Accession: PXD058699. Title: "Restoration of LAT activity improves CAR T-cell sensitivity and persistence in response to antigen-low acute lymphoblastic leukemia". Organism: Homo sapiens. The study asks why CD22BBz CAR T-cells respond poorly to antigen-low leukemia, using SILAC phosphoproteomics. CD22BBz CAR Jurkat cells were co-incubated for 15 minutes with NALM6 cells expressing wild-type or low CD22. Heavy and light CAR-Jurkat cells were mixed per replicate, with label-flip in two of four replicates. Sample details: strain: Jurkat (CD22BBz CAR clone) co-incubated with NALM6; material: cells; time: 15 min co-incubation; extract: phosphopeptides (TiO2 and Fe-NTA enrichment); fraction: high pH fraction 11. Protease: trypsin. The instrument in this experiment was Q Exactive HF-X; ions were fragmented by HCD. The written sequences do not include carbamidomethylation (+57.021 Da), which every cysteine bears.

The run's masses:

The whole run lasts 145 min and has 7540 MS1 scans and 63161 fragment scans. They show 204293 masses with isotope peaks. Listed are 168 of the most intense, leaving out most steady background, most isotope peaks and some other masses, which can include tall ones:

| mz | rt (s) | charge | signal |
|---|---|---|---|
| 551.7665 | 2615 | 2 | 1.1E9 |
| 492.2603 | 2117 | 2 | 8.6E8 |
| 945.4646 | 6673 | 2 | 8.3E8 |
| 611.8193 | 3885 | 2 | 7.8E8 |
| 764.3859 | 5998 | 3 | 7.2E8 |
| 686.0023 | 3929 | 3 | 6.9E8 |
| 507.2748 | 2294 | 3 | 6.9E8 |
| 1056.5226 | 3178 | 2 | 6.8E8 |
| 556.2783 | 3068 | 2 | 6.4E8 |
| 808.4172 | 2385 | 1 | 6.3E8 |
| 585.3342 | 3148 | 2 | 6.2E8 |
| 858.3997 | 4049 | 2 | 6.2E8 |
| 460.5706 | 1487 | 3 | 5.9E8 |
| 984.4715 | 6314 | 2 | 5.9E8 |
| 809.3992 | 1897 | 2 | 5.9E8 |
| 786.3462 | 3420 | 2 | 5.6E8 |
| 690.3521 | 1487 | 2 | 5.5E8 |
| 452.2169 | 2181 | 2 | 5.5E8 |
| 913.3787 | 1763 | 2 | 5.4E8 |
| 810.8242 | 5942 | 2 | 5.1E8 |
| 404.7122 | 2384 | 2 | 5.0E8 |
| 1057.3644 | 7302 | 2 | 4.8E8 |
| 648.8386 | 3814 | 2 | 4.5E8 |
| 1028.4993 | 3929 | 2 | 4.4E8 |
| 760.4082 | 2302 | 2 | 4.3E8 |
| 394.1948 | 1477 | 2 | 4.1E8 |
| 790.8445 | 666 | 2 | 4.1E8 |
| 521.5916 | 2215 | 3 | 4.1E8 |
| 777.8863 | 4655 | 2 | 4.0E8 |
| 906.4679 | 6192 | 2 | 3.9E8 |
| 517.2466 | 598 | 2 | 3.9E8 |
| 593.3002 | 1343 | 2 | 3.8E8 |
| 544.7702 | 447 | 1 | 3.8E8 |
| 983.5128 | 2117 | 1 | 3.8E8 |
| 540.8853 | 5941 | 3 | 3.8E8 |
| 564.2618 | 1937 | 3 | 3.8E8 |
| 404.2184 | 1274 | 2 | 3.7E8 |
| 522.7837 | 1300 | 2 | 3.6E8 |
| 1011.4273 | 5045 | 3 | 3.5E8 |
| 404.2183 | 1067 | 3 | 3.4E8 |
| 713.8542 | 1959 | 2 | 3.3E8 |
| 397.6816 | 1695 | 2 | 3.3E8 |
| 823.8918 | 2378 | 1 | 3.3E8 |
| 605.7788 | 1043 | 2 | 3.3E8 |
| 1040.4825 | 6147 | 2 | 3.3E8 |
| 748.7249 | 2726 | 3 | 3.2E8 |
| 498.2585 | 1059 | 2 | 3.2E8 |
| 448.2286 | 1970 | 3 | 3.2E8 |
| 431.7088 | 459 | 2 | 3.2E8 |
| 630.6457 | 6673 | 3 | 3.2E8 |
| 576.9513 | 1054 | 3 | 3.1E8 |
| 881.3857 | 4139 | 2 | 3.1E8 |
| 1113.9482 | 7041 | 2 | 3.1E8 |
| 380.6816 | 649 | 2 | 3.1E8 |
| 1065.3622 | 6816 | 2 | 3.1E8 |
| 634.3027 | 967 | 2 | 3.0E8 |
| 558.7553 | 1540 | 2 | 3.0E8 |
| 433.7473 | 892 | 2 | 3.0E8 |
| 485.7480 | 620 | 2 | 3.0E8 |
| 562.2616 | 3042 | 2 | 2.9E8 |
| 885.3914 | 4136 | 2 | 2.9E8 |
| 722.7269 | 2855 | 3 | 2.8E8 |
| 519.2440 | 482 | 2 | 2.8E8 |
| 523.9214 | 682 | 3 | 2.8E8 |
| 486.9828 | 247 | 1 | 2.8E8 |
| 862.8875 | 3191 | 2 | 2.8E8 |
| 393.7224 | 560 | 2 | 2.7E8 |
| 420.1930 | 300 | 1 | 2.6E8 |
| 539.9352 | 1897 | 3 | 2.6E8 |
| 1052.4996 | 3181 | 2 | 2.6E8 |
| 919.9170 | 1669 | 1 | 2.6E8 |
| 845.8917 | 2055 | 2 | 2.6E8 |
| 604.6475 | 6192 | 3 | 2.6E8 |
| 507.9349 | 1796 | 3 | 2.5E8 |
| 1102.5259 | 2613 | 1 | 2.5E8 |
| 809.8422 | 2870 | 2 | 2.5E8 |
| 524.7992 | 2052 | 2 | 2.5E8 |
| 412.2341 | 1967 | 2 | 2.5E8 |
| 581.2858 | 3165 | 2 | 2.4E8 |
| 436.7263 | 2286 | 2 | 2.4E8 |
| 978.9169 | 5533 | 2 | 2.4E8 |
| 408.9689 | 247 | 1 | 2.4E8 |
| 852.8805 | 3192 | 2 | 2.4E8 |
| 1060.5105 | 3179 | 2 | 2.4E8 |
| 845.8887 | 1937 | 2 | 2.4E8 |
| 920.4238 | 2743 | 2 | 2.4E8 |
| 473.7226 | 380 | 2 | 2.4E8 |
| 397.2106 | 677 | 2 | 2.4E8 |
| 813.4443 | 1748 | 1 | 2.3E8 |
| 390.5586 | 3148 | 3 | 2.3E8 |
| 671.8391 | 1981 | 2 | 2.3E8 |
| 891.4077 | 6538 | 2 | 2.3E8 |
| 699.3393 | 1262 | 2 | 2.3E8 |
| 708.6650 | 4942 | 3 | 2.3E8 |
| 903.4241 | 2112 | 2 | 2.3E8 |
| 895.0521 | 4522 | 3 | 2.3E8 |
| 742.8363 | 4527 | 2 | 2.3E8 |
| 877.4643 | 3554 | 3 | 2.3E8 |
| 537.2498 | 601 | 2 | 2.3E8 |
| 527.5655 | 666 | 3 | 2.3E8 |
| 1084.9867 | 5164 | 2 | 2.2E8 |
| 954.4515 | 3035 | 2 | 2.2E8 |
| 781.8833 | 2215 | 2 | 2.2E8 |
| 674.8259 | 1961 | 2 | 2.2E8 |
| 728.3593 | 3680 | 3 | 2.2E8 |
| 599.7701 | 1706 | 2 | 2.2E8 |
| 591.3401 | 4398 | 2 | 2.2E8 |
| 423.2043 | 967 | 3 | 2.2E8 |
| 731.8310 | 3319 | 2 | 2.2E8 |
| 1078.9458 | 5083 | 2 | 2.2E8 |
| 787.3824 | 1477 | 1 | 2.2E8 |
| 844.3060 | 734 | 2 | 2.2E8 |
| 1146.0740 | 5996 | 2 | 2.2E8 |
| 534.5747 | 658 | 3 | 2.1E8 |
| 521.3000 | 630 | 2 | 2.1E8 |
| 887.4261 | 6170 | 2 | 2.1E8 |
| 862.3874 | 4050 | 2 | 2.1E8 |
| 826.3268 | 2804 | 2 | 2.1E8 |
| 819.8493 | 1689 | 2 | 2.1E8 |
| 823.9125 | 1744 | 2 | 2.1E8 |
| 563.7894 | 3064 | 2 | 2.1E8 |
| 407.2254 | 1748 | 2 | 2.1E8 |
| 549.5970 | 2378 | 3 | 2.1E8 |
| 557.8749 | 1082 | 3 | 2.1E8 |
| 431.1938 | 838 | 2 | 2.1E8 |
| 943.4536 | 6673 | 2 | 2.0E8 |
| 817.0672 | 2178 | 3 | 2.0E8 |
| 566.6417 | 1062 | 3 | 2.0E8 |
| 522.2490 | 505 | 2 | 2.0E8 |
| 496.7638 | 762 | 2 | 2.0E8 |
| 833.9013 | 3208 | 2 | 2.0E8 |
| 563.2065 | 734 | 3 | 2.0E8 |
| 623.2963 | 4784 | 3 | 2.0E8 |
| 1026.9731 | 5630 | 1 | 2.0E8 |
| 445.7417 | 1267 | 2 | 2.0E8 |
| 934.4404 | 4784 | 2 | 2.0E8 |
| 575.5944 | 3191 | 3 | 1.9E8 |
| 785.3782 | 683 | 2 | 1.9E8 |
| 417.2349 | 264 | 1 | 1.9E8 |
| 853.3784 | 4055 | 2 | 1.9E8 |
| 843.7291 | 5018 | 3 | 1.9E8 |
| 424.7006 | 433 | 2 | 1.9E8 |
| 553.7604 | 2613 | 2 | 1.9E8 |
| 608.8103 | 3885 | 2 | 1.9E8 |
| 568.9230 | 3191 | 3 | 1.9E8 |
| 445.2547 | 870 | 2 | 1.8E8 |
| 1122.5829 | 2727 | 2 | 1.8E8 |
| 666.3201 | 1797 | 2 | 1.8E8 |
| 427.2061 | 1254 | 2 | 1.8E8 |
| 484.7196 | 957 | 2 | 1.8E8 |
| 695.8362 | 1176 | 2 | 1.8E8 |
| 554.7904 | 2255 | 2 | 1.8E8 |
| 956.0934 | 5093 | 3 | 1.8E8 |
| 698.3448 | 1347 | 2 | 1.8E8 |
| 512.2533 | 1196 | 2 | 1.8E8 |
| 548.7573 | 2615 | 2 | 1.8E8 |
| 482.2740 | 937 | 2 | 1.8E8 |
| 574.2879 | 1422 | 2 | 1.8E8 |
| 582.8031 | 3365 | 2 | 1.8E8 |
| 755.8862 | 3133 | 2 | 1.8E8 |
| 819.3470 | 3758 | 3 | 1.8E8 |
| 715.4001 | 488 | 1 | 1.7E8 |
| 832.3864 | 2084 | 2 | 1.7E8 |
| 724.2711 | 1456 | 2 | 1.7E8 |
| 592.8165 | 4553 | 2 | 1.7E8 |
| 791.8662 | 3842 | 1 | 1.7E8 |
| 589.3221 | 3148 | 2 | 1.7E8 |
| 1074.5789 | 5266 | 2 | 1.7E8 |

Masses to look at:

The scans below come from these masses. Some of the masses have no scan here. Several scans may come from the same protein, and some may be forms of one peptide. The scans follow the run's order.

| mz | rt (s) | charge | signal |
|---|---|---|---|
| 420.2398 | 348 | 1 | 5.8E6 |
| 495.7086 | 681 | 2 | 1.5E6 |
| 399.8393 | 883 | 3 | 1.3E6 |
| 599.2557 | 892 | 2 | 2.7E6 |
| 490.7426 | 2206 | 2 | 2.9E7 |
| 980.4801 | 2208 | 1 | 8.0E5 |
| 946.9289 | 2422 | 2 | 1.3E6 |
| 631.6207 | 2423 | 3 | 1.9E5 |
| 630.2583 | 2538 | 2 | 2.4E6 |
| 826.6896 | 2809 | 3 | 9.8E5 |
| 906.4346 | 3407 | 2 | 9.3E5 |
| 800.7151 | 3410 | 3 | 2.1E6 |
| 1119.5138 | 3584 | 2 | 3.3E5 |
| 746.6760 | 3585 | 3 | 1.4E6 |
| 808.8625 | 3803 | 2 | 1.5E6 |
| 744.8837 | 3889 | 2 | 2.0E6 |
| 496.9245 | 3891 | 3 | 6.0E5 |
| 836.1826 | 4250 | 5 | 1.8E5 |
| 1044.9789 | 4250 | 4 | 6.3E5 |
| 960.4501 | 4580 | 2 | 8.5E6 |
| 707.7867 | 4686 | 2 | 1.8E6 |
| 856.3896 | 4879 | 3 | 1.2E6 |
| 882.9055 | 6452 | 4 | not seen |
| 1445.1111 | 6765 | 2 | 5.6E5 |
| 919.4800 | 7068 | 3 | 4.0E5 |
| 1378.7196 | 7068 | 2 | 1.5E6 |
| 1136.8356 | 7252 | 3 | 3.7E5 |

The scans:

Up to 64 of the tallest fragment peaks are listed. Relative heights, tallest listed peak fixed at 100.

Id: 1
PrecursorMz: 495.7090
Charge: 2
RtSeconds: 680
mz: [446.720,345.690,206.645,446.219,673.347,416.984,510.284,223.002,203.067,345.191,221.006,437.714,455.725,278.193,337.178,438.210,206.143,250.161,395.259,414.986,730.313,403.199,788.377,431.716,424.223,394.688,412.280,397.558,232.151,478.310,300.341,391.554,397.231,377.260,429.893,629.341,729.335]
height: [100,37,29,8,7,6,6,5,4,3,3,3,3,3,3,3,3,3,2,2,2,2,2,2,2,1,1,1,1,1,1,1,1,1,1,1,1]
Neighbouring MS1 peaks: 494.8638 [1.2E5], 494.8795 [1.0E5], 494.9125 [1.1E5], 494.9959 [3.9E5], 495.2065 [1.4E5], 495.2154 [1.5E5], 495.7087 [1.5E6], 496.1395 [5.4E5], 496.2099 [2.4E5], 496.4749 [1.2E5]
Sequence: SDYDR[Label:13C(6)]S[Phospho]R[Label:13C(6)]
Assignment confidence: firm
Alternative assignments: none found
Peak annotations: parent-H3PO4++ 446.720, y(5)-H3PO4++ 345.690, b(2) 203.067, y(2)-H3PO4 250.161, y(6)-H3PO4++ 403.199, y(3)-H3PO4 412.280

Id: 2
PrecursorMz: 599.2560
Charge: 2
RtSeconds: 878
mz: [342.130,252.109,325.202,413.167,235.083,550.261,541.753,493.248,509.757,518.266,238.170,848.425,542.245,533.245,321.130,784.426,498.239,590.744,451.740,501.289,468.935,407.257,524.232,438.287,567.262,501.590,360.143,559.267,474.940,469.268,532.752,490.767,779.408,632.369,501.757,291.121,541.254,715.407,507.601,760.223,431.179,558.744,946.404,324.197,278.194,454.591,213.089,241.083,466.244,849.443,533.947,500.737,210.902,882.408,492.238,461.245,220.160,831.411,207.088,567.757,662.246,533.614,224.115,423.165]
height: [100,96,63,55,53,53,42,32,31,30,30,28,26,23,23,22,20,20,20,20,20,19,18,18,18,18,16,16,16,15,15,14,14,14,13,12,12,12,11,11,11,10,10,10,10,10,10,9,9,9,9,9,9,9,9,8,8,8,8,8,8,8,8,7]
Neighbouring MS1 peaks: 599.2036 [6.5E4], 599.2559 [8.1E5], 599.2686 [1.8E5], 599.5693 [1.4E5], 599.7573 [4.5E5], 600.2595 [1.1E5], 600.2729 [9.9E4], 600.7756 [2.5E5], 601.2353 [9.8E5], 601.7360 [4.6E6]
Sequence: NHS[Phospho]M[Oxidation]GHISSK[Label:2H(4)]
Assignment confidence: firm
Alternative assignments: none found
Peak annotations: b(2) 252.109, y(3) 325.202, b(2)-NH3 235.083, y(9)-H3PO4++ 493.248, y(2) 238.170, y(8)-H3PO4 848.425, b(3)-H3PO4 321.130, parent-NH3++ 590.744, y(4) 438.287, y(7) 779.408, y(6) 632.369, y(7)-CH4SO 715.407, b(6) 760.223, y(8) 946.404, y(8)-CH4SO 882.408, y(2)-H2O 220.160, b(6)-H3PO4 662.246, a(2) 224.115

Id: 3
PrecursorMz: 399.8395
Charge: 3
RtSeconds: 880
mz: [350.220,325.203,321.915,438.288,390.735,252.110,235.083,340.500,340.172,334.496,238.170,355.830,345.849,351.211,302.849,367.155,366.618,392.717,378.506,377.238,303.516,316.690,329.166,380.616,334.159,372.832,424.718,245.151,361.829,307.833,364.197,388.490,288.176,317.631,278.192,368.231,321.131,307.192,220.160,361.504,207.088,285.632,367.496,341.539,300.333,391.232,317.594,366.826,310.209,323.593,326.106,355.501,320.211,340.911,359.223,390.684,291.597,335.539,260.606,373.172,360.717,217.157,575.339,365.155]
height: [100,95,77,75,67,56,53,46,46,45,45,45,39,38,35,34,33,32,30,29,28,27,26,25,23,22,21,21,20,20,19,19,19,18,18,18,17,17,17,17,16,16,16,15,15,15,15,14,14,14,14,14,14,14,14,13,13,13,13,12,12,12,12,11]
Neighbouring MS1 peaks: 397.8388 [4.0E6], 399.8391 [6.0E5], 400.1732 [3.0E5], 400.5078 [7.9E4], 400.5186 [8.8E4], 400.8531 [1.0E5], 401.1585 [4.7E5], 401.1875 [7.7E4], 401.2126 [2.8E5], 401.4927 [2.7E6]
Same neutral mass as scan 2, in a different charge state and at about the same time. Shared peaks include scan 2's b(2), y(2), y(3) and y(4).
Sequence: NHS[Phospho]M[Oxidation]GHISSK[Label:2H(4)]
Assignment confidence: firm
Alternative assignments: none found
Peak annotations: y(3) 325.203, y(4) 438.288, b(2) 252.110, b(2)-NH3 235.083, y(2) 238.170, parent-CH4SO+++ 378.506, y(6)++ 316.690, b(6)++ 380.616, y(8)-H3PO4++ 424.718, y(9)+++ 361.829, y(5)++ 288.176, b(3)-H3PO4 321.131, y(3)-H2O 307.192, y(2)-H2O 220.160, y(5) 575.339

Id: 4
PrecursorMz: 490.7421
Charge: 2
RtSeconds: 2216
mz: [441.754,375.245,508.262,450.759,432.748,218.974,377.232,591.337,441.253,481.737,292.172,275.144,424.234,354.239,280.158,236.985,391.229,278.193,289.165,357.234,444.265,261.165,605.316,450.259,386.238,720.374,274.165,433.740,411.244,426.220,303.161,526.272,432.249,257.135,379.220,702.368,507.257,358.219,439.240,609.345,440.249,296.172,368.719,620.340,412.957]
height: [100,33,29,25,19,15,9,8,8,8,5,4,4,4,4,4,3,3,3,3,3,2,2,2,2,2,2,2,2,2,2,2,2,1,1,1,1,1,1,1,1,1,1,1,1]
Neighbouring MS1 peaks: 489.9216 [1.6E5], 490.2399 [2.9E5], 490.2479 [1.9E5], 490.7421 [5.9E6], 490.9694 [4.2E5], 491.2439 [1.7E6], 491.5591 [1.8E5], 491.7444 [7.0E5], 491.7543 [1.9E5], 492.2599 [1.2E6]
Sequence: ER[Label:13C(6)]FS[Phospho]PPR[Label:13C(6)]
Assignment confidence: firm
Alternative assignments: none found
Peak annotations: parent-H3PO4++ 441.754, y(3) 375.245, b(4)-H3PO4 508.262, y(6)-H3PO4++ 377.232, y(5)-H3PO4 591.337, parent-H2O++ 481.737, b(2) 292.172, b(2)-NH3 275.144, y(2) 278.193, y(3)-H2O 357.234, y(4)-H3PO4 444.265, y(2)-NH3 261.165, b(5)-H3PO4 605.316, b(2)-H2O 274.165, a(3) 411.244, y(6)++ 426.220, b(5)-H3PO4++ 303.161, b(6)-H3PO4 702.368, y(3)-NH3 358.219, b(3) 439.240, y(5)-H3PO4++ 296.172

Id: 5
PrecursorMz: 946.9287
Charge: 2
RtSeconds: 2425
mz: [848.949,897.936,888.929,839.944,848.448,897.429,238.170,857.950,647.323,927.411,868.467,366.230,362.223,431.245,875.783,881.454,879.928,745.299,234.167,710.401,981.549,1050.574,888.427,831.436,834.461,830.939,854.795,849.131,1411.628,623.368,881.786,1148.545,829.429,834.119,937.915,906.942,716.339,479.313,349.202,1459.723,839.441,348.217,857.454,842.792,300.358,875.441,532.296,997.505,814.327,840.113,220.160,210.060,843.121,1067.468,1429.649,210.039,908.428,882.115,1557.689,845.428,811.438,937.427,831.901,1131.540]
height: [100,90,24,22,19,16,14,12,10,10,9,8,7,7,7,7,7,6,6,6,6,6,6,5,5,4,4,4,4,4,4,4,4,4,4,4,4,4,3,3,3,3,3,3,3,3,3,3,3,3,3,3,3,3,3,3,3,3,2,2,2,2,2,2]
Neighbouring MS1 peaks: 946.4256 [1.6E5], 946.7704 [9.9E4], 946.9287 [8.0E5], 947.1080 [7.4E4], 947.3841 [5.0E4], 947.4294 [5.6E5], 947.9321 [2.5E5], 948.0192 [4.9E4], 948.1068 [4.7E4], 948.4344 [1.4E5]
Sequence: R[Label:13C(6)]AQS[Phospho]TDS[Phospho]LGTSGSLQSK[Label:2H(4)]
Assignment confidence: good
Alternative assignments: R[Label:13C(6)]AQST[Phospho]DS[Phospho]LGTSGSLQSK[Label:2H(4)] (speculative)
Same sequence; the site is what is uncertain.
Peak annotations, taking the likeliest candidate: parent-H3PO4++ 897.936, y(2) 238.170, b(6)-H3PO4 647.323, b(8)-H3PO4 927.411, y(9) 868.467, y(3) 366.230, b(3) 362.223, b(4)-H3PO4 431.245, b(6) 745.299, b(2) 234.167, y(7) 710.401, y(10) 981.549, y(11)-H3PO4 1050.574, y(6) 623.368, y(11) 1148.545, parent-H2O++ 937.915, y(4) 479.313, y(3)-NH3 349.202, y(3)-H2O 348.217, b(5)-H3PO4 532.296, b(7)-H3PO4 814.327, y(2)-H2O 220.160, b(14)-H3PO4 1429.649, b(15)-H3PO4 1557.689, y(8) 811.438, y(11)-NH3 1131.540

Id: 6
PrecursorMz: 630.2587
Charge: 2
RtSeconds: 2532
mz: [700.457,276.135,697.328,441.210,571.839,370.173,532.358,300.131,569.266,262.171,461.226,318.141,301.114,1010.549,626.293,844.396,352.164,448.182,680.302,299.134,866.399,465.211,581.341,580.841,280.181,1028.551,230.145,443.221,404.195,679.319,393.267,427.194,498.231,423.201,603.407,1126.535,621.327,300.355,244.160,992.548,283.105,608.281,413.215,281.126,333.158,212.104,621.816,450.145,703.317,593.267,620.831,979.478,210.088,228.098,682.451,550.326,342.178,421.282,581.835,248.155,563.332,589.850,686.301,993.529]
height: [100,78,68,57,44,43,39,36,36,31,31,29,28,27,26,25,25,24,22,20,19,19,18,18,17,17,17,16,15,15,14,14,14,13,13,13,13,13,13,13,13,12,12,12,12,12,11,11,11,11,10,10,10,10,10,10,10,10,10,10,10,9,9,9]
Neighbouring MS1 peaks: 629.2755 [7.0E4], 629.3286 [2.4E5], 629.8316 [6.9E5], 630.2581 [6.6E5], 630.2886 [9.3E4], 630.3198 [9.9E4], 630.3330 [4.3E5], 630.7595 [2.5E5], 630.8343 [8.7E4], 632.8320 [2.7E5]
Sequence: AAS[Phospho]SAAQGAFQGN
Assignment confidence: tentative
Alternative assignments: AASS[Phospho]AAQGAFQGN (tentative)
Same sequence; the site is what is uncertain.
Peak annotations, taking the likeliest candidate: int. GAF 276.135, b(9)-H3PO4 697.328, b(6)-H3PO4 441.210, b(5)-H3PO4 370.173, y(3)-H2O 300.131, b(7)-H3PO4 569.266, y(3) 318.141, y(3)-NH3 301.114, b(8)-H3PO4 626.293, b(10)-H3PO4 844.396, y(4)-NH3 448.182, b(4)-H3PO4 299.134, y(4) 465.211, int. QGAF 404.195, int. FQG 333.158, b(3)-H3PO4 212.104, b(5)-H2O 450.145, y(6) 593.267

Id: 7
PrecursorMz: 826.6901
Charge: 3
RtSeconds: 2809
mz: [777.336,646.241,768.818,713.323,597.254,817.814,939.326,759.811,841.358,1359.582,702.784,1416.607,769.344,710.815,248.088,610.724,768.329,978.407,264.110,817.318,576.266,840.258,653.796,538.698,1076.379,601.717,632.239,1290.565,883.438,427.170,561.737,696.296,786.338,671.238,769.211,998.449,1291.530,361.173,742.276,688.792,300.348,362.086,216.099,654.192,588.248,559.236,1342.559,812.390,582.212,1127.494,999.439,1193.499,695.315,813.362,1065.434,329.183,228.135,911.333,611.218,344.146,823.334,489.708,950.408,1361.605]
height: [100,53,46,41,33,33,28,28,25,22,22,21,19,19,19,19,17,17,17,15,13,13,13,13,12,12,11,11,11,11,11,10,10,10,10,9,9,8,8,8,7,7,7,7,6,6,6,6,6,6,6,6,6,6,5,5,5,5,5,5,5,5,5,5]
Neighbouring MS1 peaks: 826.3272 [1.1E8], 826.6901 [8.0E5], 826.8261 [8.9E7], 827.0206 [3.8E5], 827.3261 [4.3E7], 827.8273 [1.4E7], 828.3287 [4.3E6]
Sequence: unassigned

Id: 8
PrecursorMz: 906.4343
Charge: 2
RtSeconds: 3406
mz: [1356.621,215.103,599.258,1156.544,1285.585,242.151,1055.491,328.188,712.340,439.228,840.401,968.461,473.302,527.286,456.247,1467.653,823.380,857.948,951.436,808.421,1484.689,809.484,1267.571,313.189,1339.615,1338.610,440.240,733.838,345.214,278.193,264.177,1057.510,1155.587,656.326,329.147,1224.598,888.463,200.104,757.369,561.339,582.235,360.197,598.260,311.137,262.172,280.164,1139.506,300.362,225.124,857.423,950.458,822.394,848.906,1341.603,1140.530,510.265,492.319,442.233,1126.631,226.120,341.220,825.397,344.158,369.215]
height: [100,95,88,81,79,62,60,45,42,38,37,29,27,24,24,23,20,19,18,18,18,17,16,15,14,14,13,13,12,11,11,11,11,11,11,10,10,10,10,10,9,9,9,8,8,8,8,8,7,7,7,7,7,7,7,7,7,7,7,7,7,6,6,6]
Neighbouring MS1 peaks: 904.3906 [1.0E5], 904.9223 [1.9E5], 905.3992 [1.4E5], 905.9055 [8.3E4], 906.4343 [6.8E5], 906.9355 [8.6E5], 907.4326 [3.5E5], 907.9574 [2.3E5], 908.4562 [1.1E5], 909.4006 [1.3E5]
Sequence: DVLQAETSQQLCCQK[Label:2H(4)]
Assignment confidence: firm
Alternative assignments: none found
Peak annotations: y(11) 1356.621, b(2) 215.103, y(4) 599.258, y(9) 1156.544, y(10) 1285.585, int. LQ 242.151, y(8) 1055.491, b(3) 328.188, y(5) 712.340, y(3) 439.228, y(6) 840.401, y(7) 968.461, b(5) 527.286, b(4) 456.247, y(12)-NH3 1467.653, y(6)-NH3 823.380, y(7)-NH3 951.436, y(12) 1484.689, y(10)-H2O 1267.571, int. LQA 313.189, y(11)-H2O iso1 1339.615, y(11)-H2O 1338.610, y(12)-H2O++ 733.838, b(6) 656.326, int. QAE 329.147, int. QA 200.104, b(7) 757.369, y(4)-NH3 582.235, int. QAE-H2O 311.137, y(2)-NH3 262.172, y(9)-NH3 1139.506, int. LQAE 442.233, int. VLQ 341.220, int. SQQ 344.158

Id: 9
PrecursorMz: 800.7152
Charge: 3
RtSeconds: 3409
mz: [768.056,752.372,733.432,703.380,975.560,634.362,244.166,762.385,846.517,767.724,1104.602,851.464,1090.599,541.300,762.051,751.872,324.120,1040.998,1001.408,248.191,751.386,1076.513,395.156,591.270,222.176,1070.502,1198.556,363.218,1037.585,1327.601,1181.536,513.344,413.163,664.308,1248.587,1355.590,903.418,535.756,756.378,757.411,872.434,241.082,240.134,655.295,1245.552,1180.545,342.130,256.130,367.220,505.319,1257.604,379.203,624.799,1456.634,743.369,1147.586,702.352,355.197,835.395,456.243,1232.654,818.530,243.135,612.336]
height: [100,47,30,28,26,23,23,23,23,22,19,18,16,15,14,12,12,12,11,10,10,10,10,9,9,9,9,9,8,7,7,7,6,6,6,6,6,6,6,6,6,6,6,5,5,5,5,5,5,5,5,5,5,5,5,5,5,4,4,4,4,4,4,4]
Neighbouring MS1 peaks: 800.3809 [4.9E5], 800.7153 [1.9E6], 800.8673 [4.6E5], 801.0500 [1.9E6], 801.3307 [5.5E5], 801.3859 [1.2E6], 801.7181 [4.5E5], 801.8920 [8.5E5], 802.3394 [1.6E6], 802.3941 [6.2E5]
Sequence: R[Label:13C(6)]TIQEVLEEQS[Phospho]EDEDR[Label:13C(6)]EAK[Label:2H(4)]
Assignment confidence: firm
Alternative assignments: none found
Peak annotations: parent-H3PO4+++ 768.056, b(6) 733.432, b(8) 975.560, b(5) 634.362, b(7) 846.517, b(9) 1104.602, b(17)-H3PO4++ 1040.998, b(18)-H3PO4++ 1076.513, y(2) 222.176, y(9)-H3PO4 1070.502, y(10)-H3PO4 1198.556, y(11)-H3PO4 1327.601, y(4) 513.344, y(11)-H3PO4++ 664.308, y(9)-H3PO4++ 535.756, y(6) 757.411, y(7) 872.434, b(6)++ 367.220, b(4) 505.319, y(12)-H3PO4 1456.634, b(10) 1232.654, int. LE 243.135

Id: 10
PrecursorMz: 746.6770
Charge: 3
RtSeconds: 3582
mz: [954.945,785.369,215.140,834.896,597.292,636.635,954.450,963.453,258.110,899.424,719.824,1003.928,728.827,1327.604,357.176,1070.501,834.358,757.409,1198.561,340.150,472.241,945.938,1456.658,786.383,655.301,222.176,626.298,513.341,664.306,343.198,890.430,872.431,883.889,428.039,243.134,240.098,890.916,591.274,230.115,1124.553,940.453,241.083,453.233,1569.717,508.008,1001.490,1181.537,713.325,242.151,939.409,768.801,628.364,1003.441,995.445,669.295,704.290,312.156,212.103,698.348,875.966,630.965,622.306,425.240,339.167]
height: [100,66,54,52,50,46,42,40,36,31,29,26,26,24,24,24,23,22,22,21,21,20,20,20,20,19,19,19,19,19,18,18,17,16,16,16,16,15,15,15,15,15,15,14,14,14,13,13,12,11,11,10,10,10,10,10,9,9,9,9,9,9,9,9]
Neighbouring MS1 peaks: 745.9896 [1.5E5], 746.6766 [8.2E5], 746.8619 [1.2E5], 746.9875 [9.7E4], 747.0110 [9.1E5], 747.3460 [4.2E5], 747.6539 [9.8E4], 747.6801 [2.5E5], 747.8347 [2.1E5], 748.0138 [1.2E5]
Against scan 9, this peptide measures about 162.11 Da lighter. The peaks in common include that scan's y(2), y(4), y(6) and y(7). Shifted by that mass: scan 9's b(4) to 343.198 (b(3) here), b(5) to 472.241 (b(4) here).
Sequence: TIQEVLEEQS[Phospho]EDEDR[Label:13C(6)]EAK[Label:2H(4)]
Assignment confidence: firm
Alternative assignments: none found
Peak annotations: y(13)-H3PO4++ 785.369, b(2) 215.140, y(14)-H3PO4++ 834.896, y(16)-H3PO4++ 963.453, int. QE 258.110, y(15)-H3PO4++ 899.424, y(16)-NH3++ 1003.928, y(12)-H3PO4++ 728.827, y(11)-H3PO4 1327.604, int. QEV 357.176, y(9)-H3PO4 1070.501, y(13)++ 834.358, y(6) 757.409, y(10)-H3PO4 1198.561, b(4) 472.241, y(12)-H3PO4 1456.658, y(2) 222.176, y(4) 513.341, y(11)-H3PO4++ 664.306, b(3) 343.198, y(7) 872.431, y(14)++ 883.889, int. LE 243.134, int. QE-H2O 240.098, int. QE-CO 230.115, y(13)-H3PO4 1569.717, y(8) 1001.490, int. IQ 242.151, y(15)-H2O++ 939.409, y(12)-H2O++ 768.801, y(5) 628.364, y(16)-H2O++ 1003.441, b(17)-H3PO4++ 995.445, y(11)-H2O++ 704.290, int. QEV-H2O 339.167

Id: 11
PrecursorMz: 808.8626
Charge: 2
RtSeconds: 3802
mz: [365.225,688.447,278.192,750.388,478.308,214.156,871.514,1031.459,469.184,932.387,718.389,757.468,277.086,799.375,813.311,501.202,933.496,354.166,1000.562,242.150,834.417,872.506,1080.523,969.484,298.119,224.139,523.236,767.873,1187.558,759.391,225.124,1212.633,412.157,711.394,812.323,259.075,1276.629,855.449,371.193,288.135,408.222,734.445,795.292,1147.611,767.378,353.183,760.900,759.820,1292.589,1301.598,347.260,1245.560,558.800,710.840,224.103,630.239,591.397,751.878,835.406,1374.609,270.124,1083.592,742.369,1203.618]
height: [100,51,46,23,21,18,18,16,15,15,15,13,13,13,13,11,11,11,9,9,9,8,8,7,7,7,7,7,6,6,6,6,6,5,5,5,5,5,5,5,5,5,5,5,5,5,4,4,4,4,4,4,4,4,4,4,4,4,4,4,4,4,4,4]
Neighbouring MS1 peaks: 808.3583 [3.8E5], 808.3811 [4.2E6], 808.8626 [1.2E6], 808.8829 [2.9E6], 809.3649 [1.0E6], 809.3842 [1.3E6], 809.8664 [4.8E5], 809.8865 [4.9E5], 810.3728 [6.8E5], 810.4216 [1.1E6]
Sequence: EWNGVVSESDS[Phospho]PVK[Label:2H(4)]
Assignment confidence: tentative
Alternative assignments: EWNGVVS[Phospho]ESDSPVK[Label:2H(4)] (speculative); EWNGVVSES[Phospho]DSPVK[Label:2H(4)] (speculative)
Same sequence; the site is what is uncertain.
Peak annotations, taking the likeliest candidate: y(9) 1031.459, b(4)-H2O 469.184, y(8) 932.387, y(9)-H3PO4 933.496, y(8)-H3PO4 834.417, b(2)-H2O 298.119, y(11) 1187.558, b(3)-H2O 412.157, a(2) 288.135, y(12) 1301.598, y(3) 347.260, y(12)-H3PO4 1203.618

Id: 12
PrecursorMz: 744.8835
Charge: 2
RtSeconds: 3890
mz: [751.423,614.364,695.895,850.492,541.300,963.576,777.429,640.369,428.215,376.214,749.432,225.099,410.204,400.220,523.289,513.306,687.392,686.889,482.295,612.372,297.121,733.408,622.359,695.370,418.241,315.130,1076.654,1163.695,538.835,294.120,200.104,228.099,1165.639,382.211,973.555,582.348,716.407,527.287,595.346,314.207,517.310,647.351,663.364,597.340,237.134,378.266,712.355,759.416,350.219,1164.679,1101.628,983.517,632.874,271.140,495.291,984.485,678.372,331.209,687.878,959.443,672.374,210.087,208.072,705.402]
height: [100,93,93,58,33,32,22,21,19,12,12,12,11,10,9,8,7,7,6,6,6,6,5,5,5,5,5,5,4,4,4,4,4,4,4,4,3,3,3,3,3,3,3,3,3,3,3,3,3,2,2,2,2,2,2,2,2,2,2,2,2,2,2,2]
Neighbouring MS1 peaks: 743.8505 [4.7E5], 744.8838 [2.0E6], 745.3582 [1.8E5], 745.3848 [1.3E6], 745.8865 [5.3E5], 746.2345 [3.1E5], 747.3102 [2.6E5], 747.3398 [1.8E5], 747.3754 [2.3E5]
Sequence: GS[Phospho]TSLLVHPVSGVR
Assignment confidence: good
Alternative assignments: GST[Phospho]SLLVHPVSGVR (speculative)
Same sequence; the site is what is uncertain.
Peak annotations, taking the likeliest candidate: y(7) 751.423, y(6) 614.364, parent-H3PO4++ 695.895, y(8) 850.492, b(6)-H3PO4 541.300, y(9) 963.576, b(8)-H3PO4 777.429, b(7)-H3PO4 640.369, b(5)-H3PO4 428.215, y(7)++ 376.214, y(9)++ 482.295, y(7)-H2O 733.408, y(4) 418.241, b(4)-H3PO4 315.130, y(10) 1076.654, y(11) 1163.695, y(10)++ 538.835, b(3)-H3PO4 228.099, b(10)-H3PO4 973.555, y(11)++ 582.348, int. SLL 314.207, y(5) 517.310, y(6)-NH3 597.340, int. VH 237.134, int. LVH 350.219, y(12)++ 632.874, y(3) 331.209

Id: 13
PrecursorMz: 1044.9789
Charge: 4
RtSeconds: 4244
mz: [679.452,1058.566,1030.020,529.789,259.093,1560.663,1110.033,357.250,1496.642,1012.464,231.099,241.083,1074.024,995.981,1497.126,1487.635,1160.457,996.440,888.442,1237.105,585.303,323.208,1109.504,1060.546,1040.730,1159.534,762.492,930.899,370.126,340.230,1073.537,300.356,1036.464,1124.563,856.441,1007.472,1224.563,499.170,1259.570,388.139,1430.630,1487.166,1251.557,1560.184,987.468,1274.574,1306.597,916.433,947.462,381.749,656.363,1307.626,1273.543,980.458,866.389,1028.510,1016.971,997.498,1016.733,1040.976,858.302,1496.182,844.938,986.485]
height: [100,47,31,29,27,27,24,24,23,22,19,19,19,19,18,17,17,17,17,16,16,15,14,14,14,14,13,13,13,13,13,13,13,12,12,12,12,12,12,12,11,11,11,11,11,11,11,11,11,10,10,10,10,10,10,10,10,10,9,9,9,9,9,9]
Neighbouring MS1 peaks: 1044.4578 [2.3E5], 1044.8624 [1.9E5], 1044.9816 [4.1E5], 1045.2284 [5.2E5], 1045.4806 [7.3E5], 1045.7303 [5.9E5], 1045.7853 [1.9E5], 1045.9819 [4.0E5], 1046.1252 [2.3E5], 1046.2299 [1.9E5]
Sequence: EEEEEETPKESLTEAEVATEKEGEDGDQPTT[Phospho]PPKPLK
Assignment confidence: good
Alternative assignments: none found
Peak annotations: y(6) 679.452, y(9) 1058.566, y(9)++ 529.789, b(2) 259.093, y(3) 357.250, a(2) 231.099, b(2)-H2O 241.083, y(19)++ 1074.024, b(27)-NH3++ 1487.635, y(10)-NH3++ 585.303, int. PPK 323.208, y(20)++ 1109.504, y(20)-H3PO4++ 1060.546, parent-NH3++++ 1040.730, y(7)-H3PO4 762.492, b(16)++ 930.899, b(3)-H2O 370.126, y(6)++ 340.230, b(4)-H2O 499.170, b(22)++ 1259.570, b(3) 388.139, b(12) 1430.630, b(28)++ 1560.184, b(35)+++ 1306.597, y(25)+++ 916.433, y(7)-H3PO4++ 381.749, int. PKESLT 656.363, y(35)++++ 980.458, b(15)++ 866.389, parent-NH3++++ iso1 1040.976, b(7)-H2O 858.302

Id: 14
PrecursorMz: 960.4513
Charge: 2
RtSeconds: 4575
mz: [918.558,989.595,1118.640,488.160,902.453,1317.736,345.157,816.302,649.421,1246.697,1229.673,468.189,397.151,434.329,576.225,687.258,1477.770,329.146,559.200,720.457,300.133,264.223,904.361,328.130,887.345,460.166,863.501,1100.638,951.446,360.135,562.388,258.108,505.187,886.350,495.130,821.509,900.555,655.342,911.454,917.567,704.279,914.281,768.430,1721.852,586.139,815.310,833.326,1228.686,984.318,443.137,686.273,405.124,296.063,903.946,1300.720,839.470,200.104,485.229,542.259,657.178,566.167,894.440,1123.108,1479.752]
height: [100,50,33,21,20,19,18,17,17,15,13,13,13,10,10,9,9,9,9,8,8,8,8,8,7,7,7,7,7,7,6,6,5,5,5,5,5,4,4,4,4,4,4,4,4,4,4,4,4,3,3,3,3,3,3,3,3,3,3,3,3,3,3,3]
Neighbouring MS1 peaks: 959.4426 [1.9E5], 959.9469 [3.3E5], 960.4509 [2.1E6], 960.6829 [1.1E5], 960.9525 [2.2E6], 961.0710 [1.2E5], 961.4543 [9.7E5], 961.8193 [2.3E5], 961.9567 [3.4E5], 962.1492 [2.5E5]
Sequence: QS[Phospho]FCAQEAPTASQGLLK[Label:2H(4)]
Assignment confidence: firm
Alternative assignments: none found
Peak annotations: y(9) 918.558, y(10) 989.595, y(11) 1118.640, y(13) 1317.736, b(3)-H3PO4 345.157, y(6) 649.421, y(12) 1246.697, y(12)-NH3 1229.673, y(4) 434.329, b(5)-H3PO4 576.225, y(14) 1477.770, int. AQE 329.146, y(7) 720.457, y(2) 264.223, b(8)-H3PO4 904.361, y(11)-H2O 1100.638, parent-H2O++ 951.446, int. CAQ 360.135, y(5) 562.388, int. QE 258.108, b(4)-H3PO4 505.187, y(8) 821.509, y(9)-H2O 900.555, parent-H3PO4++ 911.454, b(6)-H3PO4 704.279, b(7)-NH3 914.281, b(4)-NH3 586.139, b(7)-H3PO4 833.326, y(12)-H2O 1228.686, b(3) 443.137, b(2) 296.063, y(13)-NH3 1300.720, int. AQ 200.104, int. PTASQG 542.259, b(5)-NH3 657.178

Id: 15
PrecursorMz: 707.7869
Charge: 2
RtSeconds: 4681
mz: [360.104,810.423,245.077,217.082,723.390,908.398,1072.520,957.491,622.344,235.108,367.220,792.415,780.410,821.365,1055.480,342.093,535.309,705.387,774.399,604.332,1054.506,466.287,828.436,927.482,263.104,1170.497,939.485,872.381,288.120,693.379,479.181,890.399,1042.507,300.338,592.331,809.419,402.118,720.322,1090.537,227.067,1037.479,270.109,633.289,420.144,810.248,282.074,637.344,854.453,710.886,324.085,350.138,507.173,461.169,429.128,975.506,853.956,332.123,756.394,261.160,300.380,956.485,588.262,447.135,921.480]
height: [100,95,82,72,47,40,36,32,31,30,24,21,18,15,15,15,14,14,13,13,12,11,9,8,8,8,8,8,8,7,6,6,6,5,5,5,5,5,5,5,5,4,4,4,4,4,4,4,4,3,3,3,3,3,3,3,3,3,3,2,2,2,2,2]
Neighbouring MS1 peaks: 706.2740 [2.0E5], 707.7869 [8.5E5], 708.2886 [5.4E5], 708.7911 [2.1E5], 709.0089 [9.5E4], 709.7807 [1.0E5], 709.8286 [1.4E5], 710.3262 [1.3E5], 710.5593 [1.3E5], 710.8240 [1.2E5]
Sequence: DEDFSTSS[Phospho]VWR[Label:13C(6)]
Assignment confidence: firm
Alternative assignments: none found
Peak annotations: b(3) 360.104, y(7)-H3PO4 810.423, b(2) 245.077, a(2) 217.082, y(6)-H3PO4 723.390, y(7) 908.398, y(9)-H3PO4 1072.520, y(8)-H3PO4 957.491, y(5)-H3PO4 622.344, int. FS 235.108, y(2) 367.220, y(6) 821.365, b(3)-H2O 342.093, y(4)-H3PO4 535.309, y(3) 466.287, int. DF 263.104, y(9) 1170.497, a(4) 479.181, y(5) 720.322, b(2)-H2O 227.067, y(4) 633.289, int. DFS 350.138, b(4) 507.173, int. DFS-H2O 332.123

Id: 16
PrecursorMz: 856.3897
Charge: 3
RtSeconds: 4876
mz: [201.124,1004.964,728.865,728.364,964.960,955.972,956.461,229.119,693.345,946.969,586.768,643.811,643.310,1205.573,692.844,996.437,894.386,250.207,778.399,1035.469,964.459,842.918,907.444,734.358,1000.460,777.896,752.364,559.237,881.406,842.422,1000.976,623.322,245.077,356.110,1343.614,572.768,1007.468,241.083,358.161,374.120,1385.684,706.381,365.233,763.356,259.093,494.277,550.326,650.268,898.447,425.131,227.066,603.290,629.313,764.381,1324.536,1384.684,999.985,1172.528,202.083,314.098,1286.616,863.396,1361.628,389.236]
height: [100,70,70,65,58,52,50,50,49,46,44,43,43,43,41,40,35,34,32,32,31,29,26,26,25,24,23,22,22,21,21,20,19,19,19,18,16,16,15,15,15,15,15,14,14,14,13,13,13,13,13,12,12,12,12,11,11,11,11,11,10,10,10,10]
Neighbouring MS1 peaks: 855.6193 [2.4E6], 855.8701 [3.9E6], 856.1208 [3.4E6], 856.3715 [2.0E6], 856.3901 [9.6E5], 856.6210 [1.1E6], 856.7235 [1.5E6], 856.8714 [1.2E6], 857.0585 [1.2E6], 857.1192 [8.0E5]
Sequence: DLENSPPLIESS[Phospho]PTLCSEEHAR[Label:13C(6)]
Assignment confidence: fair
Alternative assignments: DLENSPPLIES[Phospho]SPTLCSEEHAR[Label:13C(6)] (speculative)
Same sequence; the site is what is uncertain.
Peak annotations, taking the likeliest candidate: a(2) 201.124, y(17)++ 1004.964, y(17)-H3PO4++ 955.972, b(2) 229.119, y(10) 1205.573, y(7) 894.386, y(16)-H3PO4++ 907.444, y(6) 734.358, b(5) 559.237, y(8) 1007.468, b(3) 358.161, int. PPLIE 550.326, y(10)++ 603.290, y(5)-H2O 629.313, y(12)-H3PO4 1361.628, y(3) 389.236

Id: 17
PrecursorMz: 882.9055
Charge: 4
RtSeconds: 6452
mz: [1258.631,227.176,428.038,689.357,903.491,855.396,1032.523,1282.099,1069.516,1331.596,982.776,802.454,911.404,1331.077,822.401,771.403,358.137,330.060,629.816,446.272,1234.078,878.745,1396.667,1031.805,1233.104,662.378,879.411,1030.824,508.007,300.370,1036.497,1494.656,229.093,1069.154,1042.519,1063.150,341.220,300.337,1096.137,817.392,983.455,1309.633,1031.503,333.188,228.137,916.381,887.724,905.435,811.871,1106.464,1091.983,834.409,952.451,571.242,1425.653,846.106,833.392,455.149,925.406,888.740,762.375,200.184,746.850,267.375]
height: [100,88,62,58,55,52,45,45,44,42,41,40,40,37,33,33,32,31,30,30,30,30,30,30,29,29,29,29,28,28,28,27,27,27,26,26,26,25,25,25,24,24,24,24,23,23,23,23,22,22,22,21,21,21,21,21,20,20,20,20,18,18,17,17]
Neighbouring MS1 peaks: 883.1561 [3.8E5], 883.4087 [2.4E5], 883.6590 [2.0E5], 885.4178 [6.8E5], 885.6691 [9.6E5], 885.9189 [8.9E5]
Sequence: LLNNENVAPFHSELTEKS[Phospho]S[Phospho]PEETLNELTGR
Assignment confidence: good
Alternative assignments: none found
Peak annotations: y(11) 1258.631, b(2) 227.176, y(6) 689.357, y(8) 903.491, y(9) 1032.523, y(22)-H3PO4++ 1282.099, y(7) 802.454, y(23)+++ 911.404, y(22)++ 1331.077, int. NNE 358.137, y(11)++ 629.816, y(4) 446.272, y(13)-H3PO4 1494.656, b(3) 341.220, y(17)-H3PO4++ 983.455, y(3) 333.188, y(15)-H2O++ 916.381, y(22)+++ 887.724, y(14)-H3PO4++ 811.871, y(12) 1425.653

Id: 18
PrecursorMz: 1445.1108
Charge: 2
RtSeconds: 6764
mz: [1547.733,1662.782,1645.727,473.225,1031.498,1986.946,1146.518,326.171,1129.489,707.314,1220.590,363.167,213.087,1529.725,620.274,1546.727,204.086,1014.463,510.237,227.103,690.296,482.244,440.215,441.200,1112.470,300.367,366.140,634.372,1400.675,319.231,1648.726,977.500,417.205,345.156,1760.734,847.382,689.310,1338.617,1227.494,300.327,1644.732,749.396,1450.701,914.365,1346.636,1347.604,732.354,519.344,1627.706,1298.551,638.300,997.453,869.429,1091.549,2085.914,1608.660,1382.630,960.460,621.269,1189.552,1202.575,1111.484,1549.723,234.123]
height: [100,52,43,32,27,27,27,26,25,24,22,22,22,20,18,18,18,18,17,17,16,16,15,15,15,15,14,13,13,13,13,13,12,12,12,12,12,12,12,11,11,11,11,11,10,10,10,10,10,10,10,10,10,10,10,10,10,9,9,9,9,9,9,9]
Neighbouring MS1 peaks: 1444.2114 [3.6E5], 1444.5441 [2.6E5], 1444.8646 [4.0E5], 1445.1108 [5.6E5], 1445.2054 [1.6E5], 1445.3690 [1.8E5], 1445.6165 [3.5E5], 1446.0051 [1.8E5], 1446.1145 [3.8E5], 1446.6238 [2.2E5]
Sequence: FTNFQS[Phospho]PNIDPTEENDLDDSLS[Phospho]VK[Label:2H(4)]
Assignment confidence: firm
Alternative assignments: none found
Peak annotations: y(14)-H3PO4 1547.733, y(15)-H3PO4 1662.782, y(14) 1645.727, b(9)-H3PO4 1031.498, y(18)-H3PO4 1986.946, b(10)-H3PO4 1146.518, int. IDP 326.171, b(9) 1129.489, b(6)-H3PO4 707.314, y(11)-H3PO4 1220.590, b(3) 363.167, int. DP 213.087, b(5)-H2O 620.274, b(4) 510.237, a(4) 482.244, int. PNID 440.215, b(9)-NH3 1112.470, y(6)-H3PO4 634.372, y(3)-H3PO4 319.231, y(9)-H3PO4 977.500, y(3) 417.205, b(3)-H2O 345.156, y(15) 1760.734, y(7) 847.382, b(10)-NH3 1227.494, y(7)-H3PO4 749.396, y(13)-H3PO4 1450.701, y(6) 732.354, y(5)-H3PO4 519.344, y(14)-H2O 1627.706, b(5) 638.300, y(10)-H3PO4 1091.549, y(8) 960.460, b(5)-NH3 621.269, y(10) 1189.552, b(9)-H2O 1111.484

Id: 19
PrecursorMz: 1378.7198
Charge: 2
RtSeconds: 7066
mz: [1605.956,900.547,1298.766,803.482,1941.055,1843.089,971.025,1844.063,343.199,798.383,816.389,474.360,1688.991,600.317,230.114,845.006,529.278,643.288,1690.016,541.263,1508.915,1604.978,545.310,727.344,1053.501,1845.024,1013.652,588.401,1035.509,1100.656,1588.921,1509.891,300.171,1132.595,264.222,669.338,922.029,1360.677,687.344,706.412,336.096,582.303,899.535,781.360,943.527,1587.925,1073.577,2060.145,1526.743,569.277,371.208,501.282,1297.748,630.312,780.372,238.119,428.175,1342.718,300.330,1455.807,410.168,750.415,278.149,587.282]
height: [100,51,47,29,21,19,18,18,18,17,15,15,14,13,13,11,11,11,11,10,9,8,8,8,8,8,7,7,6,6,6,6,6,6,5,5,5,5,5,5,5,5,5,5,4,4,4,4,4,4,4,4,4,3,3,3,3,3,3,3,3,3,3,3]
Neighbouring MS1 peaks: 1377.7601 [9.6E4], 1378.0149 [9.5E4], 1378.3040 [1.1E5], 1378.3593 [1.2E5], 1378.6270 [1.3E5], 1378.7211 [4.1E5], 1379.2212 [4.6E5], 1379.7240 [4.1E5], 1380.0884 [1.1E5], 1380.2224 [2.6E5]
Sequence: TQLWASEPGT[Phospho]PPLPTSLPSQNPILK[Label:2H(4)]
Assignment confidence: firm
Alternative assignments: none found
Peak annotations: y(15) 1605.956, y(8) 900.547, y(12) 1298.766, y(18) 1941.055, y(18)-H3PO4 1843.089, y(18)++ 971.025, b(3) 343.199, b(7)-H2O 798.383, b(7) 816.389, y(4) 474.360, y(16)-H3PO4 1688.991, b(5) 600.317, b(2) 230.114, y(16)-H3PO4++ 845.006, b(4) 529.278, int. PGT[Phospho]PPL 643.288, y(14) 1508.915, b(10)-H3PO4 1053.501, y(5) 588.401, y(10) 1100.656, y(15)-NH3 1588.921, int. LW 300.171, y(2) 264.222, b(6)-H2O 669.338, y(18)-H3PO4++ 922.029, b(13)-H3PO4 1360.677, b(6) 687.344, int. PGT[Phospho] 336.096, b(5)-H2O 582.303, y(15)-H2O 1587.925, int. LWA 371.208, a(4) 501.282

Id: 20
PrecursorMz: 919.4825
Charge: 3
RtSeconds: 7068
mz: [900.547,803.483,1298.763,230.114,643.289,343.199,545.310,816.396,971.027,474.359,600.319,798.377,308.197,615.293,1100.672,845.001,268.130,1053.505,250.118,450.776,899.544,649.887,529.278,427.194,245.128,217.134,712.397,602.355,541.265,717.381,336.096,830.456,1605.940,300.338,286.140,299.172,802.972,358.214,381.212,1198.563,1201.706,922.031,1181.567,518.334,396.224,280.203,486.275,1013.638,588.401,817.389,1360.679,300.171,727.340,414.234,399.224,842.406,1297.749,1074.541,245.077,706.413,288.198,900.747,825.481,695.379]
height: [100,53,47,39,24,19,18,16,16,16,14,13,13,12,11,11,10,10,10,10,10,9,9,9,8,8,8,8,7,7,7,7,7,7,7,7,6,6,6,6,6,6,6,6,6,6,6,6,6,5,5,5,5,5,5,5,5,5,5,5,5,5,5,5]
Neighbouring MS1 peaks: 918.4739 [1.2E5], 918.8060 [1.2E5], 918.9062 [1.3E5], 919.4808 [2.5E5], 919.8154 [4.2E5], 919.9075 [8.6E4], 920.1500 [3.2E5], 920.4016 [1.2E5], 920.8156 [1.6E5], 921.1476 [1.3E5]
Same neutral mass as scan 19, in a different charge state and at about the same time. Shared peaks include scan 19's b(7), y(4), y(5), y(8), y(10), y(12), y(15) and y(18)++.
Sequence: TQLWASEPGT[Phospho]PPLPTSLPSQNPILK[Label:2H(4)]
Assignment confidence: firm
Alternative assignments: none found
Peak annotations: y(8) 900.547, y(7) 803.483, y(12) 1298.763, b(2) 230.114, int. PGT[Phospho]PPL 643.289, b(3) 343.199, b(7) 816.396, y(18)++ 971.027, y(4) 474.359, b(5) 600.319, b(7)-H2O 798.377, int. PPL 308.197, y(10) 1100.672, y(16)-H3PO4++ 845.001, int. PTS-H2O 268.130, b(10)-H3PO4 1053.505, y(8)++ 450.776, y(12)++ 649.887, b(4) 529.278, int. PSQN 427.194, int. PGT[Phospho] 336.096, y(15) 1605.940, int. PTS 286.140, y(11) 1201.706, y(18)-H3PO4++ 922.031, y(9) 1013.638, y(5) 588.401, b(13)-H3PO4 1360.679, int. LW 300.171, int. LPTS 399.224, y(13)++ 706.413

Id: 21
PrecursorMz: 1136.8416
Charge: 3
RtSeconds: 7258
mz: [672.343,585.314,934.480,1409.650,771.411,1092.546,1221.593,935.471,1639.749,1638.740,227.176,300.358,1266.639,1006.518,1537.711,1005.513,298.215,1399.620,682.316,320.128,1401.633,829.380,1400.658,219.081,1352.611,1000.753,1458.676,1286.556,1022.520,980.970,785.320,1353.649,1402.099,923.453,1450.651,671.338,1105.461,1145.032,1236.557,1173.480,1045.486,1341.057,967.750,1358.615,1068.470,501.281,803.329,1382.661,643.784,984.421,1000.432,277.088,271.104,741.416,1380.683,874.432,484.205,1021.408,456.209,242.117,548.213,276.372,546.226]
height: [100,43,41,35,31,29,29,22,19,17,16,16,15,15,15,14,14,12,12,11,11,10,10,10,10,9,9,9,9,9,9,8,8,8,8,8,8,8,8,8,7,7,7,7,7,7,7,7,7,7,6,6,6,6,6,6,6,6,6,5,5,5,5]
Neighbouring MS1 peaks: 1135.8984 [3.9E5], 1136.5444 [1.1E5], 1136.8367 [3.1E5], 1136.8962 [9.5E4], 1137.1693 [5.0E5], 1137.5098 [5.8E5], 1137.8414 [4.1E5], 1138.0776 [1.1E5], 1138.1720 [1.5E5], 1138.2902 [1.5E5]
Sequence: AM[Oxidation]TPEQEETAS[Phospho]LLSSVTQGMESAYVSPSGYR[Label:13C(6)]
Assignment confidence: tentative
Alternative assignments: AM[Oxidation]TPEQEET[Phospho]ASLLSSVTQGMESAYVSPSGYR[Label:13C(6)] (speculative); AM[Oxidation]TPEQEETASLLS[Phospho]SVTQGMESAYVSPSGYR[Label:13C(6)] (speculative); AM[Oxidation]TPEQEETASLLSS[Phospho]VTQGMESAYVSPSGYR[Label:13C(6)] (speculative)
Same sequence; the site is what is uncertain.
Peak annotations, taking the likeliest candidate: y(6) 672.343, y(5) 585.314, y(8) 934.480, y(13) 1409.650, y(7) 771.411, y(10) 1092.546, y(11) 1221.593, y(15) iso1 1639.749, y(15) 1638.740, int. LL 227.176, y(9) iso1 1006.518, y(14) 1537.711, y(9) 1005.513, b(3) 320.128, b(2) 219.081, b(12)-H3PO4 1286.556, b(7)-H2O 785.320, b(11)-H3PO4 1173.480, b(7) 803.329, int. PEQE 484.205, int. TPEQ 456.209, int. PSG 242.117, b(5) 546.226

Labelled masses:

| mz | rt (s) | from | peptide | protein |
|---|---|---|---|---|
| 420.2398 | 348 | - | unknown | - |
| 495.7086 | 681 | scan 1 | SDYDR[Label:13C(6)]S[Phospho]R[Label:13C(6)] | SRRT |
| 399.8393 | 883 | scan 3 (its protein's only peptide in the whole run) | NHS[Phospho]M[Oxidation]GHISSK[Label:2H(4)] | WDR20 (rests on one peptide) |
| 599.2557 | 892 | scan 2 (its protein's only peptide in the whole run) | NHS[Phospho]M[Oxidation]GHISSK[Label:2H(4)] | WDR20 (rests on one peptide) |
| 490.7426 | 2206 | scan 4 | ER[Label:13C(6)]FS[Phospho]PPR[Label:13C(6)] | SRRT |
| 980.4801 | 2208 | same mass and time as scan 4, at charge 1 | ER[Label:13C(6)]FS[Phospho]PPR[Label:13C(6)] | SRRT |
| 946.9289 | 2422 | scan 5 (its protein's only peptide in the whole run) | R[Label:13C(6)]AQS[Phospho]TDS[Phospho]LGTSGSLQSK[Label:2H(4)] (site uncertain) | RABEP1 (rests on one peptide) |
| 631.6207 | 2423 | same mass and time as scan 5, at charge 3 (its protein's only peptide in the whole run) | R[Label:13C(6)]AQS[Phospho]TDS[Phospho]LGTSGSLQSK[Label:2H(4)] (site uncertain) | RABEP1 (rests on one peptide) |
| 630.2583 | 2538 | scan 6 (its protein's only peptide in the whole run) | AAS[Phospho]SAAQGAFQGN (site uncertain) | SCAMP2 (rests on one peptide) |
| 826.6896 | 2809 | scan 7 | unknown | - |
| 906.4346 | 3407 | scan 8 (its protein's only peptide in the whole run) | DVLQAETSQQLCCQK[Label:2H(4)] | SNX6 (rests on one peptide) |
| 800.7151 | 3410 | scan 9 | R[Label:13C(6)]TIQEVLEEQS[Phospho]EDEDR[Label:13C(6)]EAK[Label:2H(4)] | LIG1 |
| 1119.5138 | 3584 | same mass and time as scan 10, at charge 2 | TIQEVLEEQS[Phospho]EDEDR[Label:13C(6)]EAK[Label:2H(4)] | LIG1 |
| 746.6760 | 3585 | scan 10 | TIQEVLEEQS[Phospho]EDEDR[Label:13C(6)]EAK[Label:2H(4)] | LIG1 |
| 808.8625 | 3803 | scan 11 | EWNGVVSESDS[Phospho]PVK[Label:2H(4)] (site uncertain) | LIG1 |
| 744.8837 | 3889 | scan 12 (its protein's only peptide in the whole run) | GS[Phospho]TSLLVHPVSGVR (site uncertain) | FZD6 (rests on one peptide) |
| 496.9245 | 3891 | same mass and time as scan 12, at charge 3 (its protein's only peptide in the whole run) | GS[Phospho]TSLLVHPVSGVR (site uncertain) | FZD6 (rests on one peptide) |
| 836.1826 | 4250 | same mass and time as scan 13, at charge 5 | EEEEEETPKESLTEAEVATEKEGEDGDQPTT[Phospho]PPKPLK | LIG1 |
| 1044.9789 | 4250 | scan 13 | EEEEEETPKESLTEAEVATEKEGEDGDQPTT[Phospho]PPKPLK | LIG1 |
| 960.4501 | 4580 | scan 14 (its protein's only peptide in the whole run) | QS[Phospho]FCAQEAPTASQGLLK[Label:2H(4)] | TBC1D9B (rests on one peptide) |
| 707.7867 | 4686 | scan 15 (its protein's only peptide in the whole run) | DEDFSTSS[Phospho]VWR[Label:13C(6)] | SETDB1 (rests on one peptide) |
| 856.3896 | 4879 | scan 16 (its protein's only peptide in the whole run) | DLENSPPLIESS[Phospho]PTLCSEEHAR[Label:13C(6)] (site uncertain) | PHLPP2 (rests on one peptide) |
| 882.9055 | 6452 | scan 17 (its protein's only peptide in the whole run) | LLNNENVAPFHSELTEKS[Phospho]S[Phospho]PEETLNELTGR | ZBTB41 (rests on one peptide) |
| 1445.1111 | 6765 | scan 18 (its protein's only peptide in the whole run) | FTNFQS[Phospho]PNIDPTEENDLDDSLS[Phospho]VK[Label:2H(4)] | AFTPH (rests on one peptide) |
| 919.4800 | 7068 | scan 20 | TQLWASEPGT[Phospho]PPLPTSLPSQNPILK[Label:2H(4)] | SRRT |
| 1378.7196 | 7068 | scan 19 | TQLWASEPGT[Phospho]PPLPTSLPSQNPILK[Label:2H(4)] | SRRT |
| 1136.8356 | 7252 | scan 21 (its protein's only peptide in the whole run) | AM[Oxidation]TPEQEETAS[Phospho]LLSSVTQGMESAYVSPSGYR[Label:13C(6)] (site uncertain) | RABEP1 (rests on one peptide) |

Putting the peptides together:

- Scans 1, 4, 19 and 20: 3 peptides of Serrate RNA effector molecule homolog (SRRT, Q9BXP5). These scans cover residues 21-27, 64-70 and 535-559 of its 876 residues.
- Scans 5 and 21: 2 peptides of Rab GTPase-binding effector protein 1 (RABEP1, Q15276). These scans cover residues 404-420 and 478-508 of its 862 residues.
- Scans 9, 10, 11 and 13: 4 peptides of DNA ligase 1 (LIG1, P18858). These scans cover residues 41-54, 131-149 and 153-189 of its 919 residues.